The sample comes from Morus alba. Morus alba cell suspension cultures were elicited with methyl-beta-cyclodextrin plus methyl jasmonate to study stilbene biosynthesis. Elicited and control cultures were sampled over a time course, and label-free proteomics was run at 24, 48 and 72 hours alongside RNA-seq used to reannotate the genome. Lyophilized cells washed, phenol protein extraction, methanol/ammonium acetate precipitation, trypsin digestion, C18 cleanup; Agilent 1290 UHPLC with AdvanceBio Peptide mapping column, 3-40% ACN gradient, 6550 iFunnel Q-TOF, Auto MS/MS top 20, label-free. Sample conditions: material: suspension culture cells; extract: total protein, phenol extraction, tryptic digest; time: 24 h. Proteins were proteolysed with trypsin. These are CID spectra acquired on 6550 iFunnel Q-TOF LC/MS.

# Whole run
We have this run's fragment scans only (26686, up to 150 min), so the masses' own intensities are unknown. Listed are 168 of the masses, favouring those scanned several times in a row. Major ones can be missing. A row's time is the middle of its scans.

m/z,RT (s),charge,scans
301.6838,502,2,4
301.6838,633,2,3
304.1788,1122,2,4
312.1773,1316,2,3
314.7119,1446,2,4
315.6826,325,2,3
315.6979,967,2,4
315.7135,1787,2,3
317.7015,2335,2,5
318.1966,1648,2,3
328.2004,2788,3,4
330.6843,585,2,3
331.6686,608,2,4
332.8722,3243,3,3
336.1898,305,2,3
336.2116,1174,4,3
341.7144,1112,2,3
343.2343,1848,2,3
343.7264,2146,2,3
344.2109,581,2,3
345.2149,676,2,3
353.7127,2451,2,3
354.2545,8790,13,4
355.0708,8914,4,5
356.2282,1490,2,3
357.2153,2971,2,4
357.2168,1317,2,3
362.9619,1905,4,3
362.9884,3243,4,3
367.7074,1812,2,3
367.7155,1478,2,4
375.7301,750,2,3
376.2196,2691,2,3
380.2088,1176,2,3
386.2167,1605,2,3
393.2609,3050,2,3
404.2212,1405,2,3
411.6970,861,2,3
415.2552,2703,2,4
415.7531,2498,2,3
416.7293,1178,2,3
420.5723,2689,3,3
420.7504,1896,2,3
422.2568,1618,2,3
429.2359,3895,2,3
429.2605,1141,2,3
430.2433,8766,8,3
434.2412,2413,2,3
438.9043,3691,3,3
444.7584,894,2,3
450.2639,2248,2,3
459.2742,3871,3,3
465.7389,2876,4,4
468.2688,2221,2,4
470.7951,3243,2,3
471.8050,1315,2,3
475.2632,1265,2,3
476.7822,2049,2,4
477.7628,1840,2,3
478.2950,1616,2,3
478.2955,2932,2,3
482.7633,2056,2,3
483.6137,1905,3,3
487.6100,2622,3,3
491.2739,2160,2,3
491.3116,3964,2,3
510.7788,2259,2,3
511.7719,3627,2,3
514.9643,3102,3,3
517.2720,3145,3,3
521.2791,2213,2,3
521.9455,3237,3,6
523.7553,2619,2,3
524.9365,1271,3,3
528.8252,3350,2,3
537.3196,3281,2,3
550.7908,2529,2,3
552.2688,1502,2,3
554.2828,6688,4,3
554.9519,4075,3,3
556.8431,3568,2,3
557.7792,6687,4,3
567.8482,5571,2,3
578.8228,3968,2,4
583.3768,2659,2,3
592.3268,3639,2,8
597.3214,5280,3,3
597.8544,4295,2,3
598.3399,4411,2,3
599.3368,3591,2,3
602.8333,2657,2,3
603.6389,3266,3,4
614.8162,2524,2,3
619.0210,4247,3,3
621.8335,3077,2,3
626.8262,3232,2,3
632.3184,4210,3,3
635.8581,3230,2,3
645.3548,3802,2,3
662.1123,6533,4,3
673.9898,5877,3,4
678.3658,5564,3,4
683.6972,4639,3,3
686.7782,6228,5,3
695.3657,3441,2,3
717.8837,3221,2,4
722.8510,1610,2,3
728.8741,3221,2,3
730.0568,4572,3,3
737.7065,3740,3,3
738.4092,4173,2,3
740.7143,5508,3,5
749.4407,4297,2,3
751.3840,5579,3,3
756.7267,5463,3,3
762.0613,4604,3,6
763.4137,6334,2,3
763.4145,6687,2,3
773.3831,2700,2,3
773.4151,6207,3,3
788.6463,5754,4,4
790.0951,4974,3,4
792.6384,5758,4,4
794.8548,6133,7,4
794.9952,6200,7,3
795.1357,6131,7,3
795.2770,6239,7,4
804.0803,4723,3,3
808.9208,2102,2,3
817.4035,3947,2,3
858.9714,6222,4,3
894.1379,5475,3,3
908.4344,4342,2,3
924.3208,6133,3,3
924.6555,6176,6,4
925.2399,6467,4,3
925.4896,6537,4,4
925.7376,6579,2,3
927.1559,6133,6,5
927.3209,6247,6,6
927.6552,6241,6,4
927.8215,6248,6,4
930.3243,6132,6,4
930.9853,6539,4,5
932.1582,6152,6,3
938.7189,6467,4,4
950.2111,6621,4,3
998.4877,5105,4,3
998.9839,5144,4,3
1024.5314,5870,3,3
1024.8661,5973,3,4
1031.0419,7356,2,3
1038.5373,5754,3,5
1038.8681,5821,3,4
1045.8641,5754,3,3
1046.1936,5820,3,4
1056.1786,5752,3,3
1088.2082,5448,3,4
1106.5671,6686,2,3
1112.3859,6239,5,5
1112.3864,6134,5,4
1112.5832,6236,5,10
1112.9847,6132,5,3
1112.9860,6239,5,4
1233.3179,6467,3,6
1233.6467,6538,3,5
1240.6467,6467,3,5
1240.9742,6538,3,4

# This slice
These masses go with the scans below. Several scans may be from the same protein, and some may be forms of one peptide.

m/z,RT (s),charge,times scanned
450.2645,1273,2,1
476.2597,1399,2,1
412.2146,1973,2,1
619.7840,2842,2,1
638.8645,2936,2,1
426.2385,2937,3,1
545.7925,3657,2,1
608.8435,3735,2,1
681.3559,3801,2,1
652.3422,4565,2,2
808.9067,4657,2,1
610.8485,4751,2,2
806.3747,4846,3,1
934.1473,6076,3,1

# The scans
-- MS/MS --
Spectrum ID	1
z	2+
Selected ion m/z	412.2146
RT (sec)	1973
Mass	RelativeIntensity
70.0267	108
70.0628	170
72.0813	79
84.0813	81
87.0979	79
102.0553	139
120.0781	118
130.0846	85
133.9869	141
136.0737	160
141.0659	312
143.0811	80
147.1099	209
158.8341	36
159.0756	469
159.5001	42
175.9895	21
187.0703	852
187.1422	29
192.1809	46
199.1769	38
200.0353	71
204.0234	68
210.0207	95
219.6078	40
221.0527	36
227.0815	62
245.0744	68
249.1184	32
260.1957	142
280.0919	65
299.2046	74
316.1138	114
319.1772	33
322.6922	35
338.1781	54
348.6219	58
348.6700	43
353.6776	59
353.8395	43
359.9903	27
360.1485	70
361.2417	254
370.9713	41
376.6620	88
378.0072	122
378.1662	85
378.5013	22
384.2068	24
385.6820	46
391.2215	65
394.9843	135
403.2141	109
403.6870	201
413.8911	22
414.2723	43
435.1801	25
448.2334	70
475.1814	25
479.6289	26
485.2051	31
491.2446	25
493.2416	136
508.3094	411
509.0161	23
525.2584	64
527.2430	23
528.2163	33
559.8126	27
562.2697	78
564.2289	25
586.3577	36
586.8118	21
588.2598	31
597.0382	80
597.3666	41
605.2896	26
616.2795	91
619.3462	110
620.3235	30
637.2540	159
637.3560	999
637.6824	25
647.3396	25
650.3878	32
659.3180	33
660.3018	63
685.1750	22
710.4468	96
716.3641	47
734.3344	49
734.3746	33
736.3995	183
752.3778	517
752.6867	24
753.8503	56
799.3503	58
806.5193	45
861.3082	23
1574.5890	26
Ranked matches:
* ADEFTLK, probability 99%
Marked peaks:
mz,ion
147.11,y1
260.20,y2
361.24,y3
508.31,y4
637.36,y5
319.18,y5^2+
752.38,y6
187.07,b2
316.11,b3
564.23,b5
130.08,y1-NH3
619.35,y5-H2O
620.32,y5-NH3
734.37,y6-H2O
159.08,a2
403.21,parent-H2O^2+
245.07,internal-DE
378.17,internal-EFT
491.24,internal-EFTL
84.08,imm. K-NH3
102.06,imm. E
120.08,imm. F

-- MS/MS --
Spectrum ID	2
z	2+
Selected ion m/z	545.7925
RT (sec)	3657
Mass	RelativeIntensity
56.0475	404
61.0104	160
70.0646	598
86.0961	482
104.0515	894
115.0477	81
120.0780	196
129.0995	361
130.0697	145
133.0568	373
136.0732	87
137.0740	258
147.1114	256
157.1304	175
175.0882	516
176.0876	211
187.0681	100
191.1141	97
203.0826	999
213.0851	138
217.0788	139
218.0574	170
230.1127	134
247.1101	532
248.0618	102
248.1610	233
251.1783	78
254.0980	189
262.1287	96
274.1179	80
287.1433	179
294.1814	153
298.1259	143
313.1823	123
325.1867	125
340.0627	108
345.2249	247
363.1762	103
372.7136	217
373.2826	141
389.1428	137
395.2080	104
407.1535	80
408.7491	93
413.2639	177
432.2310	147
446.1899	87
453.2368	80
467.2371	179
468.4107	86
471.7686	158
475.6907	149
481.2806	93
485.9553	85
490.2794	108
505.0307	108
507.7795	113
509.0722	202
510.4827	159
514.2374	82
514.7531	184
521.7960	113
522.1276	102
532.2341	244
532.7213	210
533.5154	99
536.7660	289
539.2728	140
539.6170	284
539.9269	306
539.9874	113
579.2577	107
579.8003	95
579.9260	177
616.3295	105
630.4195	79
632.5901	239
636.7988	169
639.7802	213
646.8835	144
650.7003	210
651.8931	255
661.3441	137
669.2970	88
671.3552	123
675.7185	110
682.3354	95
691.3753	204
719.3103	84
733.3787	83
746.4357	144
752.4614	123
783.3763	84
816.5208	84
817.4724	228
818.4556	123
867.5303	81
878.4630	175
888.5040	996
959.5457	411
Ranked matches:
* MAADTLDLLK, probability 98%
Marked peaks:
mz,ion
147.11,y1
373.28,y3
817.47,y7
888.50,y8
959.55,y9
203.08,b2
274.12,b3
389.14,b4
471.77,y9-NH3^2+
175.09,a2
86.10,imm. L/I
104.05,imm. M

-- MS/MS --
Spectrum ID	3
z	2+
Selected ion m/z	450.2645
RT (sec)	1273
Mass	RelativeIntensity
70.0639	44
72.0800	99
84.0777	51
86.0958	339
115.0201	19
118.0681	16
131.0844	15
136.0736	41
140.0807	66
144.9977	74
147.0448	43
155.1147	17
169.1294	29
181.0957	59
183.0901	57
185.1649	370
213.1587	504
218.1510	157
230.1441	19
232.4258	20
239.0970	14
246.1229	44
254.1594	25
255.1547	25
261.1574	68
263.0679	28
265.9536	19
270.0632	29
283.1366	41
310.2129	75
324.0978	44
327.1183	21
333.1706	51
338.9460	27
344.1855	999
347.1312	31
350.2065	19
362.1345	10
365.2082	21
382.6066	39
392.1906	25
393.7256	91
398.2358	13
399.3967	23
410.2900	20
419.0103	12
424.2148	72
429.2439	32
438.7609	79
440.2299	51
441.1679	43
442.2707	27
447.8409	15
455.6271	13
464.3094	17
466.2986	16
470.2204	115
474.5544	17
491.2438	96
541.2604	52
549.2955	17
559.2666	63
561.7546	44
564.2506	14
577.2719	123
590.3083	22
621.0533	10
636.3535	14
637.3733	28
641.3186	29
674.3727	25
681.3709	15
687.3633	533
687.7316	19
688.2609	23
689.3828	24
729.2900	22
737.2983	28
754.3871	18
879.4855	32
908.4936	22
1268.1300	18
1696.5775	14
Ranked matches:
* IVPVGTDAK, probability 99%
Marked peaks:
mz,ion
218.15,y2
333.17,y3
491.24,y5
246.12,y5^2+
590.31,y6
687.36,y7
344.19,y7^2+
393.73,y8^2+
213.16,b2
310.21,b3
466.30,b5
185.16,a2
470.22,internal-PVGTD
541.26,internal-PVGTDA
70.06,imm. P
72.08,imm. V
86.10,imm. L/I

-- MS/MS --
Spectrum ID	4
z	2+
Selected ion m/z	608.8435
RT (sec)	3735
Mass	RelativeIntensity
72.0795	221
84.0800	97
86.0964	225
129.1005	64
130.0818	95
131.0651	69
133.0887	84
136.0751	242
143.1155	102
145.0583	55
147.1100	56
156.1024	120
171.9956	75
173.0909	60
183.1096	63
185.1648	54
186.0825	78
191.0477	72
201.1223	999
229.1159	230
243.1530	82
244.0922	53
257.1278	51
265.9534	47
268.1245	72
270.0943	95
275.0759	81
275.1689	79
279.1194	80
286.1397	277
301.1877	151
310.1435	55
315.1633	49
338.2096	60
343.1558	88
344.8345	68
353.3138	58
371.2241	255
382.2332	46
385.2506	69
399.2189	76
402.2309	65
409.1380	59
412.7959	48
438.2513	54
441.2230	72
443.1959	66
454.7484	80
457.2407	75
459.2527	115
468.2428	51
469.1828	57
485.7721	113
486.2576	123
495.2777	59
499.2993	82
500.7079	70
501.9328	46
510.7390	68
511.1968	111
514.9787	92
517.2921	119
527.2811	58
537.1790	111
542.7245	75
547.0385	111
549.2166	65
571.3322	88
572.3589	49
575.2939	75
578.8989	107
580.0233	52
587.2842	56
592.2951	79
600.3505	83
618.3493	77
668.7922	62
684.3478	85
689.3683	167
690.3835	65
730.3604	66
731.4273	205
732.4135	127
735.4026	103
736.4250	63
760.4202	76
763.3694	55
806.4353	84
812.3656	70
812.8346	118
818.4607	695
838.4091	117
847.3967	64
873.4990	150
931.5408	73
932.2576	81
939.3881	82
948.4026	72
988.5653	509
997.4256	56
Ranked matches:
* DIGLSITELQK, probability 75%
Marked peaks:
mz,ion
147.11,y1
275.17,y2
517.29,y4
618.35,y5
731.43,y6
818.46,y7
931.54,y8
988.57,y9
229.12,b2
286.14,b3
399.22,b4
486.26,b5
129.10,y1-H2O
371.22,y3-NH3
268.12,b3-H2O
468.24,b5-H2O
201.12,a2
84.08,imm. K-NH3
86.10,imm. L/I

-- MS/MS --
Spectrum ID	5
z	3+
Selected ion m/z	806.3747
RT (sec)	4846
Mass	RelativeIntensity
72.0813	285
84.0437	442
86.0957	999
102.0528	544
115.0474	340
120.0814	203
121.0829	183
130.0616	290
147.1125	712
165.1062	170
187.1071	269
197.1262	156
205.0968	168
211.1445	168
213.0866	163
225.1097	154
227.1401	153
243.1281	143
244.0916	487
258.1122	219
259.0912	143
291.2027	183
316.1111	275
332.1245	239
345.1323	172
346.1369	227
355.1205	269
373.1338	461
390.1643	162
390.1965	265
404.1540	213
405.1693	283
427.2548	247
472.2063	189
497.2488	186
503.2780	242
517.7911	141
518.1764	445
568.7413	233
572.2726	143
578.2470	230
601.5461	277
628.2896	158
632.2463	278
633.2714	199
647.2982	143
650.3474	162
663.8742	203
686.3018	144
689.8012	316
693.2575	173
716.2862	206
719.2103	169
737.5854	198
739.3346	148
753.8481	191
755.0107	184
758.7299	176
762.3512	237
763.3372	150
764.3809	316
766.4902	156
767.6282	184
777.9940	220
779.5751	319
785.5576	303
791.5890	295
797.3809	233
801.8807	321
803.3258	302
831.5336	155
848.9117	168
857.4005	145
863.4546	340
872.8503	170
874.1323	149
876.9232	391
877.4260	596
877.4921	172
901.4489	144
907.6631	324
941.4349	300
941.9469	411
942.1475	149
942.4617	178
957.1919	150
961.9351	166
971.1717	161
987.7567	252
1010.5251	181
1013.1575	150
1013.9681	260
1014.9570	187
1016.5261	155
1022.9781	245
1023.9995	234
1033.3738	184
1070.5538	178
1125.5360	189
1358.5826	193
Ranked matches:
* GGEEYEGGRDLEDFVNFINEK, probability 99%
Marked peaks:
mz,ion
147.11,y1
390.20,y3
503.28,y4
650.35,y5
764.38,y6
863.45,y7
1010.53,y8
1125.54,y9
876.92,y15^2+
941.43,y16^2+
1022.98,y17^2+
115.05,b2
244.09,b3
373.13,b4
497.25,y8-NH3^2+
1013.97,y17-H2O^2+
355.12,b4-H2O
518.18,b5-H2O
1033.37,b10-NH3
316.11,internal-GEE
72.08,imm. V
84.04,imm. E-H2O
86.10,imm. L/I
120.08,imm. F
877.43,y15^2+ M+1

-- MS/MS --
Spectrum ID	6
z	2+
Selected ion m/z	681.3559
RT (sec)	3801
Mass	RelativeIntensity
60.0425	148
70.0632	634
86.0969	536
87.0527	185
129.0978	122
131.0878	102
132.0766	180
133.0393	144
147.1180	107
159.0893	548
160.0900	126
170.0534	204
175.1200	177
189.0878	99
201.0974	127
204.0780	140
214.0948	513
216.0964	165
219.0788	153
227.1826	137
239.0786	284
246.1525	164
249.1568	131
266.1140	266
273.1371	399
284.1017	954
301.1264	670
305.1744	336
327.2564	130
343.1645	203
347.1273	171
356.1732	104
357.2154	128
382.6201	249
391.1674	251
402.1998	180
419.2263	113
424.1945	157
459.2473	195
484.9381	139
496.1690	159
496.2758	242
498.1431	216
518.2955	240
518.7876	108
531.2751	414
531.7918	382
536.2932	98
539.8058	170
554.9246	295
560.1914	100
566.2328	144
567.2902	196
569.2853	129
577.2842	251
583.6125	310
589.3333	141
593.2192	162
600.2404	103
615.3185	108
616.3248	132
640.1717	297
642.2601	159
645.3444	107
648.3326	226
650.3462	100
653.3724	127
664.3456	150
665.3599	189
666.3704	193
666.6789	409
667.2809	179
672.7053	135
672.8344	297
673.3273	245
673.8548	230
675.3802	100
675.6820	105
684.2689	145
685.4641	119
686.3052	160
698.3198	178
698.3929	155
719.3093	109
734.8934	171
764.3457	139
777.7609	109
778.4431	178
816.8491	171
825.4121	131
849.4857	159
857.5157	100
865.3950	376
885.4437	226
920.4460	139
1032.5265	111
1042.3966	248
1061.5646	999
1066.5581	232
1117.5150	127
Ranked matches: no reliable match

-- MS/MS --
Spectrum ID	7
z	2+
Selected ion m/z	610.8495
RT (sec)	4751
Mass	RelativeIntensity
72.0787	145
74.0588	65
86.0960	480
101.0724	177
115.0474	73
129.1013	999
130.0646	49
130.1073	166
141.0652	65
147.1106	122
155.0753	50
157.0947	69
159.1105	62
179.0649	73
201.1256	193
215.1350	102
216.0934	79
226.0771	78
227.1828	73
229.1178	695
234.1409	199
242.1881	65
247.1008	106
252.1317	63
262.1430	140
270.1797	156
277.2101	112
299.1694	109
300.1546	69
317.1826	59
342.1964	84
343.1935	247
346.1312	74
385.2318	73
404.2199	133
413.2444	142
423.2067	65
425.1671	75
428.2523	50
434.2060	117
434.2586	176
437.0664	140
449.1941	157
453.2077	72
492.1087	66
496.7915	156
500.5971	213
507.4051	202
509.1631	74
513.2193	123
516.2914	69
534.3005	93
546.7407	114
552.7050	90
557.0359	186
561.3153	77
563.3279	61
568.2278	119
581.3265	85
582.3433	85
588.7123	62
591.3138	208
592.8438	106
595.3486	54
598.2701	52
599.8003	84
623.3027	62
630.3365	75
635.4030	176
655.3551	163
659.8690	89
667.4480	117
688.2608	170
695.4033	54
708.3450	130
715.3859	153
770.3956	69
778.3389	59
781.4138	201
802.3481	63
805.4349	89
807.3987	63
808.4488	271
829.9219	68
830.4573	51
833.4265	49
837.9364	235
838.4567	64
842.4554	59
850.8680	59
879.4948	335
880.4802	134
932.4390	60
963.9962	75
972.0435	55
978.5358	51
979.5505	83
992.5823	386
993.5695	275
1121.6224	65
Ranked matches:
* VELANLFSLSK, probability 99%
Marked peaks:
mz,ion
147.11,y1
234.14,y2
434.26,y4
581.33,y5
808.45,y7
879.49,y8
992.58,y9
496.79,y9^2+
1121.62,y10
561.32,y10^2+
229.12,b2
342.20,b3
413.24,b4
129.10,y1-H2O
563.33,y5-H2O
770.40,b7-NH3
201.13,a2
299.17,internal-LAN
72.08,imm. V
86.10,imm. L/I

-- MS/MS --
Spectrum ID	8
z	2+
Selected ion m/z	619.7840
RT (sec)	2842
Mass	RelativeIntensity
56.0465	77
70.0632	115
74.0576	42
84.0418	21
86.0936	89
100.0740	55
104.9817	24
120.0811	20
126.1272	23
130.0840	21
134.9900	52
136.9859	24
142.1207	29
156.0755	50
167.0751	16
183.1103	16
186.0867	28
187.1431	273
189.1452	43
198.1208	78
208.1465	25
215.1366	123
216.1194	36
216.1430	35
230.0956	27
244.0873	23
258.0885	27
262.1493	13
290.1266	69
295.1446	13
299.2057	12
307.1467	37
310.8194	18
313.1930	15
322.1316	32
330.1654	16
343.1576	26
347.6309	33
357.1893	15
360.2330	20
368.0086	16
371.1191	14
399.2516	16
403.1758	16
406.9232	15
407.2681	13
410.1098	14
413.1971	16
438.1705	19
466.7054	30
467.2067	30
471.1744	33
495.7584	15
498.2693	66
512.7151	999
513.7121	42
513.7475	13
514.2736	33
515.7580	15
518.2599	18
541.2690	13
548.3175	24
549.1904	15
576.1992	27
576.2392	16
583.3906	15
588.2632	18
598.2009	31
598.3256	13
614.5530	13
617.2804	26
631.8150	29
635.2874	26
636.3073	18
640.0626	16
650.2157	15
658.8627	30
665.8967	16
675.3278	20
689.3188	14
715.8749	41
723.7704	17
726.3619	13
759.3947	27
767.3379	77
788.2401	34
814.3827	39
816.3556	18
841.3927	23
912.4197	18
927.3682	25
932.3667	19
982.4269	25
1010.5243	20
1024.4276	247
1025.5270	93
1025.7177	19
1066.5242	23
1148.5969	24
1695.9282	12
Ranked matches:
* TIPC(cam)LSEMC(cam)K, probability 90%
Marked peaks:
mz,ion
307.15,y2
767.34,y6
927.37,y7
1024.43,y8
512.72,y8^2+
215.14,b2
130.08,y1-NH3
187.14,a2
230.10,internal-PC(cam)-CO
258.09,internal-PC(cam)
330.17,internal-LSE
70.06,imm. P
86.09,imm. L/I

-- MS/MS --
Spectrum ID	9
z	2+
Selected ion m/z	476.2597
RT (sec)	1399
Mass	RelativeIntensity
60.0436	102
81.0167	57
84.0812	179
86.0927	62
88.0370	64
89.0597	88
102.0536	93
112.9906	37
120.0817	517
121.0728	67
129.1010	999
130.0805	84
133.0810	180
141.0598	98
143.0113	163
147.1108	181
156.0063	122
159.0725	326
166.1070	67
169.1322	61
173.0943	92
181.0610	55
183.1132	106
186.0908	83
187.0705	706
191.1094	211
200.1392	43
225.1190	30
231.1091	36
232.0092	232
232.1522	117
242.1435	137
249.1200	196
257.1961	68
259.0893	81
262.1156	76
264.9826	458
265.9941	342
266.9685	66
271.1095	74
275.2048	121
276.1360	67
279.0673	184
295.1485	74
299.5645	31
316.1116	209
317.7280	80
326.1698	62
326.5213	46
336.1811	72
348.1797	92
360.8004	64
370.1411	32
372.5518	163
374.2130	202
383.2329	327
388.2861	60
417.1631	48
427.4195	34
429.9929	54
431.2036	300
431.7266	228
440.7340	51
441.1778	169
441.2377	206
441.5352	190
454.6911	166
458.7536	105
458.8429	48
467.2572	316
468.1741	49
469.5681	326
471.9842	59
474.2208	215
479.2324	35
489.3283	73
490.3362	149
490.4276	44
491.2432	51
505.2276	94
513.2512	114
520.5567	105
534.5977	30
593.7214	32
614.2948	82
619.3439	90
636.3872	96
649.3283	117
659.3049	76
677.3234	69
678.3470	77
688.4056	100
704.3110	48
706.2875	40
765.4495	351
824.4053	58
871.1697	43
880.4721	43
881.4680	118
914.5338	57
Relative to scan 1, the neutral mass is about 128.09 Da heavier. Shared peaks include scan 1's b2, b3 and y1. Moved by the same mass, divided by the ion's charge: scan 1's y2 to 388.29 (y3 here), y3 to 489.33 (y4 here), y5 to 765.45 (y6 here), y5^2+ to 383.23 (y6^2+ here), y6 to 880.47 (y7 here).
Ranked matches:
* ADEFTLKK, probability 99%
Marked peaks:
mz,ion
147.11,y1
275.20,y2
388.29,y3
489.33,y4
765.45,y6
383.23,y6^2+
880.47,y7
440.73,y7^2+
187.07,b2
316.11,b3
677.32,b6
129.10,y1-H2O
257.20,y2-H2O
431.73,y7-H2O^2+
659.30,b6-H2O
159.07,a2
467.26,parent-H2O^2+
491.24,internal-EFTL
84.08,imm. K-NH3
102.05,imm. E
120.08,imm. F

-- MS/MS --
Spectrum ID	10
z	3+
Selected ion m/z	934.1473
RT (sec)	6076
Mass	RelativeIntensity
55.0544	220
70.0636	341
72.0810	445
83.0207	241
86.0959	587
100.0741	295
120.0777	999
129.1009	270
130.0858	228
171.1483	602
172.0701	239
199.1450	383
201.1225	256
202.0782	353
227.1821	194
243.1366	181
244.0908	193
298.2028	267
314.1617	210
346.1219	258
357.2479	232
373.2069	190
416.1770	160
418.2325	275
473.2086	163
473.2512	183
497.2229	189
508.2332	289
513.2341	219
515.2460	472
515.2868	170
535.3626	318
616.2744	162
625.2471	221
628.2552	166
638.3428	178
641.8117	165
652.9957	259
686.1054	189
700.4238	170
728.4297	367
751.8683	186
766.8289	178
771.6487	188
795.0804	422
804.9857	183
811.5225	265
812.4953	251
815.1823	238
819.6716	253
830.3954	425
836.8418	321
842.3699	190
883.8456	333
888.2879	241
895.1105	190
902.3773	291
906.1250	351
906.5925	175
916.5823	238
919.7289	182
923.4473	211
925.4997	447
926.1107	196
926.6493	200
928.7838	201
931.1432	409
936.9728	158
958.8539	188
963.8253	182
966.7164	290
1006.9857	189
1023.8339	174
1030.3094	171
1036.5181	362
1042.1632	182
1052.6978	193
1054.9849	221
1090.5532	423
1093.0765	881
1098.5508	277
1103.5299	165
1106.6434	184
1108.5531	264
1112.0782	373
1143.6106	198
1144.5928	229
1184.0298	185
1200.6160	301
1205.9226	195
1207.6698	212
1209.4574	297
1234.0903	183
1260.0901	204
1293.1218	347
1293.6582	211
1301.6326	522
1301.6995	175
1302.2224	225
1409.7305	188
Ranked matches:
* VVDSNTLTVAFDETTTLEDVDKLFK, probability 90%
Marked peaks:
mz,ion
535.36,y4
1207.67,y10
1409.73,y12
1036.52,y18^2+
1093.08,y19^2+
1143.61,y20^2+
1200.62,y21^2+
1301.63,y23^2+
199.15,b2
515.25,b5
130.09,y1-NH3
1293.12,y23-NH3^2+
171.15,a2
416.18,internal-VDSN
72.08,imm. V
86.10,imm. L/I

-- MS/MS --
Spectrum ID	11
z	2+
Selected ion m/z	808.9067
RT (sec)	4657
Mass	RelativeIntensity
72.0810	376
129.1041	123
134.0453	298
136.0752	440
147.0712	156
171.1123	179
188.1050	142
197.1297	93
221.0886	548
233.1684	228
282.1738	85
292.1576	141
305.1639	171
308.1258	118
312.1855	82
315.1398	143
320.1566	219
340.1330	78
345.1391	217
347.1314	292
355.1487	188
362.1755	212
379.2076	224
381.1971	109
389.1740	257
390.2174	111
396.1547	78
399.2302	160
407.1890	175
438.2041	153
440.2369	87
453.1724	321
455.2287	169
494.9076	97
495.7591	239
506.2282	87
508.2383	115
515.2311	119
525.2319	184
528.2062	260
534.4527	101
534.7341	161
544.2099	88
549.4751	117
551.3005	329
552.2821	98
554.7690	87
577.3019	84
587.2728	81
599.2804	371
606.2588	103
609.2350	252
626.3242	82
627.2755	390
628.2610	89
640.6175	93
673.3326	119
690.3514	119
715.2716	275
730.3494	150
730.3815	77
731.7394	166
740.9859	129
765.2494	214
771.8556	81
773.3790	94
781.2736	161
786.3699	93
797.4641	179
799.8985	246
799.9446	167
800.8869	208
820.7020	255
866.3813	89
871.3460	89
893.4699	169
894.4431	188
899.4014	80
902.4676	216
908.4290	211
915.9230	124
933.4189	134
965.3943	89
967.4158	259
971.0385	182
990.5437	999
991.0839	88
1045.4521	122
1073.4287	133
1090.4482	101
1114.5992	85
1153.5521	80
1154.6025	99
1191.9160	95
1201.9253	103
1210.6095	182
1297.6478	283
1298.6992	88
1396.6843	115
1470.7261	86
Ranked matches:
* YGVSGYPTIQWFAK, probability 99%
Marked peaks:
mz,ion
551.30,y4
893.47,y7
990.54,y8
577.30,y9^2+
1210.61,y10
1297.65,y11
221.09,b2
320.16,b3
407.19,b4
627.28,b6
1470.73,b13
690.35,y12-NH3^2+
389.17,b4-H2O
599.28,a6
799.90,parent-H2O^2+
626.32,internal-PTIQW
72.08,imm. V
136.08,imm. Y

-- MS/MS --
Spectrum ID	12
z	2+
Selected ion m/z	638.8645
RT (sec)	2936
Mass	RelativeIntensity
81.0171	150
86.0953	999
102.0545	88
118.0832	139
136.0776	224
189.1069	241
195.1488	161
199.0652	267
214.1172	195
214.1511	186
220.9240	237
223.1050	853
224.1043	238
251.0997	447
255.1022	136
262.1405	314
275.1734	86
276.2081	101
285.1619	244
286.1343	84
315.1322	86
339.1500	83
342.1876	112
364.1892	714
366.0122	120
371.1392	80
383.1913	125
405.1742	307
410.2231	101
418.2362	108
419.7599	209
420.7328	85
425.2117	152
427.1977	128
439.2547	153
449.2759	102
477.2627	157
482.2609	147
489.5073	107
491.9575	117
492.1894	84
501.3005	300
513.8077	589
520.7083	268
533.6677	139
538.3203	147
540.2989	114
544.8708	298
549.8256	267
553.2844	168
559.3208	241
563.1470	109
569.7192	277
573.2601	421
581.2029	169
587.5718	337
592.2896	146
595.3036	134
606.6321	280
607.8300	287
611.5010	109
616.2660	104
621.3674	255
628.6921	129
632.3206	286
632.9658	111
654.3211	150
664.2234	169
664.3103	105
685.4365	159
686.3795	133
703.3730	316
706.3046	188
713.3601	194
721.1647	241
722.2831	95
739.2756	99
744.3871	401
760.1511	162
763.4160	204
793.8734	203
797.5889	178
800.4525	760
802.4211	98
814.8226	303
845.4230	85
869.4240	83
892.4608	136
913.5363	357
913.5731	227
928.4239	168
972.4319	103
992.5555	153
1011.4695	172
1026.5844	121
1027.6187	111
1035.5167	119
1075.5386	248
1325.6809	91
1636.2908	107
Ranked matches:
* SYILDIAPEKK, probability 95%
Marked peaks:
mz,ion
501.30,y4
685.44,y6
800.45,y7
913.54,y8
513.81,y9^2+
251.10,b2
364.19,b3
477.26,b4
592.29,b5
223.11,a2
449.28,a4
86.10,imm. L/I
102.05,imm. E
136.08,imm. Y

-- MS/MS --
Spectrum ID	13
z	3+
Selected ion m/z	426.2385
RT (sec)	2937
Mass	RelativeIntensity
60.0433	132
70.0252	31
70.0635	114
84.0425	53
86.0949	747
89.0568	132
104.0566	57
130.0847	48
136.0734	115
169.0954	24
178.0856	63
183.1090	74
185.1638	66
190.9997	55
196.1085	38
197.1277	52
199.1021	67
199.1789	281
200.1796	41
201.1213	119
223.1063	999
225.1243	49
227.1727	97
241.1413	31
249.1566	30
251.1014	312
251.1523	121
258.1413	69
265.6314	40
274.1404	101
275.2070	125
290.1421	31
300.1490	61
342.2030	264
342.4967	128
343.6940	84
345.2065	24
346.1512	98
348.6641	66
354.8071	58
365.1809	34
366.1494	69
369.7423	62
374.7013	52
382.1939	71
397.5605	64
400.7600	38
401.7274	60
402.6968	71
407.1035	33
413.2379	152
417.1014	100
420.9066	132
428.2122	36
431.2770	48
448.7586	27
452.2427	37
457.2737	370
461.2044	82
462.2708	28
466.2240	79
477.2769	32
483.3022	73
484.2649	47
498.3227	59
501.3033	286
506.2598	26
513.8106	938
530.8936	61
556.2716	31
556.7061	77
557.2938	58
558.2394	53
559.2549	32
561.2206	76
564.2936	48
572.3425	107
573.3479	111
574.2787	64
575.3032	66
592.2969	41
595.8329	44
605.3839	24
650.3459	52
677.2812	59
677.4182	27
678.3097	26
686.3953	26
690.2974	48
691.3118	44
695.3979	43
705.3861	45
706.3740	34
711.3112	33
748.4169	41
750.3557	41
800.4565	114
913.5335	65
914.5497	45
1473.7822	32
Same neutral mass as scan 12, in a different charge state and at about the same time. The peaks in common include scan 12's b2, b5, y4, y7, y8 and y9^2+.
Ranked matches:
* SYILDIAPEKK, probability 90%
Marked peaks:
mz,ion
275.21,y2
501.30,y4
251.15,y4^2+
572.34,y5
800.46,y7
913.53,y8
457.27,y8^2+
513.81,y9^2+
251.10,b2
477.28,b4
592.30,b5
705.39,b6
130.08,y1-NH3
483.30,y4-H2O
448.76,y8-NH3^2+
574.28,b5-H2O
557.29,b10-NH3^2+
60.04,a1
223.11,a2
169.10,internal-AP
342.20,internal-ILD
413.24,internal-LDIA
70.06,imm. P
86.09,imm. L/I
136.07,imm. Y

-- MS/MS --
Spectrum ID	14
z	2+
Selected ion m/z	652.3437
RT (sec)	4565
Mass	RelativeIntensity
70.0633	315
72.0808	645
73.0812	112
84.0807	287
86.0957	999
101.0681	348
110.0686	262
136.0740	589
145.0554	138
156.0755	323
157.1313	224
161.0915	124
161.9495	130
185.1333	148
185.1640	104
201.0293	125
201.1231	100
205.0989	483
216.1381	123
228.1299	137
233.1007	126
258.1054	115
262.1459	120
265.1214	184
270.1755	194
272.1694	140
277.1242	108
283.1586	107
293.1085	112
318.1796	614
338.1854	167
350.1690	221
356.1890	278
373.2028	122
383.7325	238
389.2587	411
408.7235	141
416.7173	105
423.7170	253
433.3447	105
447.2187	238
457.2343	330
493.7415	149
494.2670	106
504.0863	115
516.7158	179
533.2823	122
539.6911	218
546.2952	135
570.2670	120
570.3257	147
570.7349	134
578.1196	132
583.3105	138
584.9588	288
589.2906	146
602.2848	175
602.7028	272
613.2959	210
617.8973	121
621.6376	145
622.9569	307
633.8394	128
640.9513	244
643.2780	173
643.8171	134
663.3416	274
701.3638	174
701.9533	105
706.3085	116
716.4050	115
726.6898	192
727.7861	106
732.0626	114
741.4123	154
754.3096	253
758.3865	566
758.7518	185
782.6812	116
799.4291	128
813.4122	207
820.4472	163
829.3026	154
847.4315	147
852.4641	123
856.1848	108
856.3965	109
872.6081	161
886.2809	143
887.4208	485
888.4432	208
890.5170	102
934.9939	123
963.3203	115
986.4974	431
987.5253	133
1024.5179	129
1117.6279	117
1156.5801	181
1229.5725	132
Ranked matches: none found

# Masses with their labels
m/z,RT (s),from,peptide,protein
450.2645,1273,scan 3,IVPVGTDAK,Glycine cleavage system P protein (W9RBP3)
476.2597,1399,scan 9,ADEFTLKK,protein disulfide-isomerase (W9R6P5)
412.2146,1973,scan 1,ADEFTLK,protein disulfide-isomerase (W9R6P5)
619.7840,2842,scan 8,TIPC(cam)LSEMC(cam)K,Aspartic proteinase nepenthesin-1 (W9QQY3)
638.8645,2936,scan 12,SYILDIAPEKK,Aspartic proteinase nepenthesin-1 (W9QQY3)
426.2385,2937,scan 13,SYILDIAPEKK,Aspartic proteinase nepenthesin-1 (W9QQY3)
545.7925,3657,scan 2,MAADTLDLLK,ATP phosphoribosyltransferase (W9QK95)
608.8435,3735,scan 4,DIGLSITELQK (uncertain),-
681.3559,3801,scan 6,no label,-
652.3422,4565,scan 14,no label,-
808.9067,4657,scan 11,YGVSGYPTIQWFAK,protein disulfide-isomerase (W9R6P5)
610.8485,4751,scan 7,VELANLFSLSK,Aspartic proteinase nepenthesin-1 (W9QQY3)
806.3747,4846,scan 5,GGEEYEGGRDLEDFVNFINEK,protein disulfide-isomerase (W9R6P5)
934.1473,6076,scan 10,VVDSNTLTVAFDETTTLEDVDKLFK,Glycine cleavage system P protein (W9RBP3)

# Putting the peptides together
- Scans 1, 5, 9 and 11: 4 peptides of protein disulfide-isomerase (L484_001906, W9R6P5, Morus notabilis). These scans cover residues 94-107, 230-250 and 346-353 of its 360 residues.
- Scans 3 and 10: 2 peptides of Glycine cleavage system P protein (L484_019506, W9RBP3, Morus notabilis). These scans cover residues 497-521 and 700-708 of its 1059 residues.
- Scans 7, 8, 12 and 13: 3 peptides of Aspartic proteinase nepenthesin-1 (L484_019203, W9QQY3, Morus notabilis). These scans cover residues 153-173 and 412-422 of its 464 residues.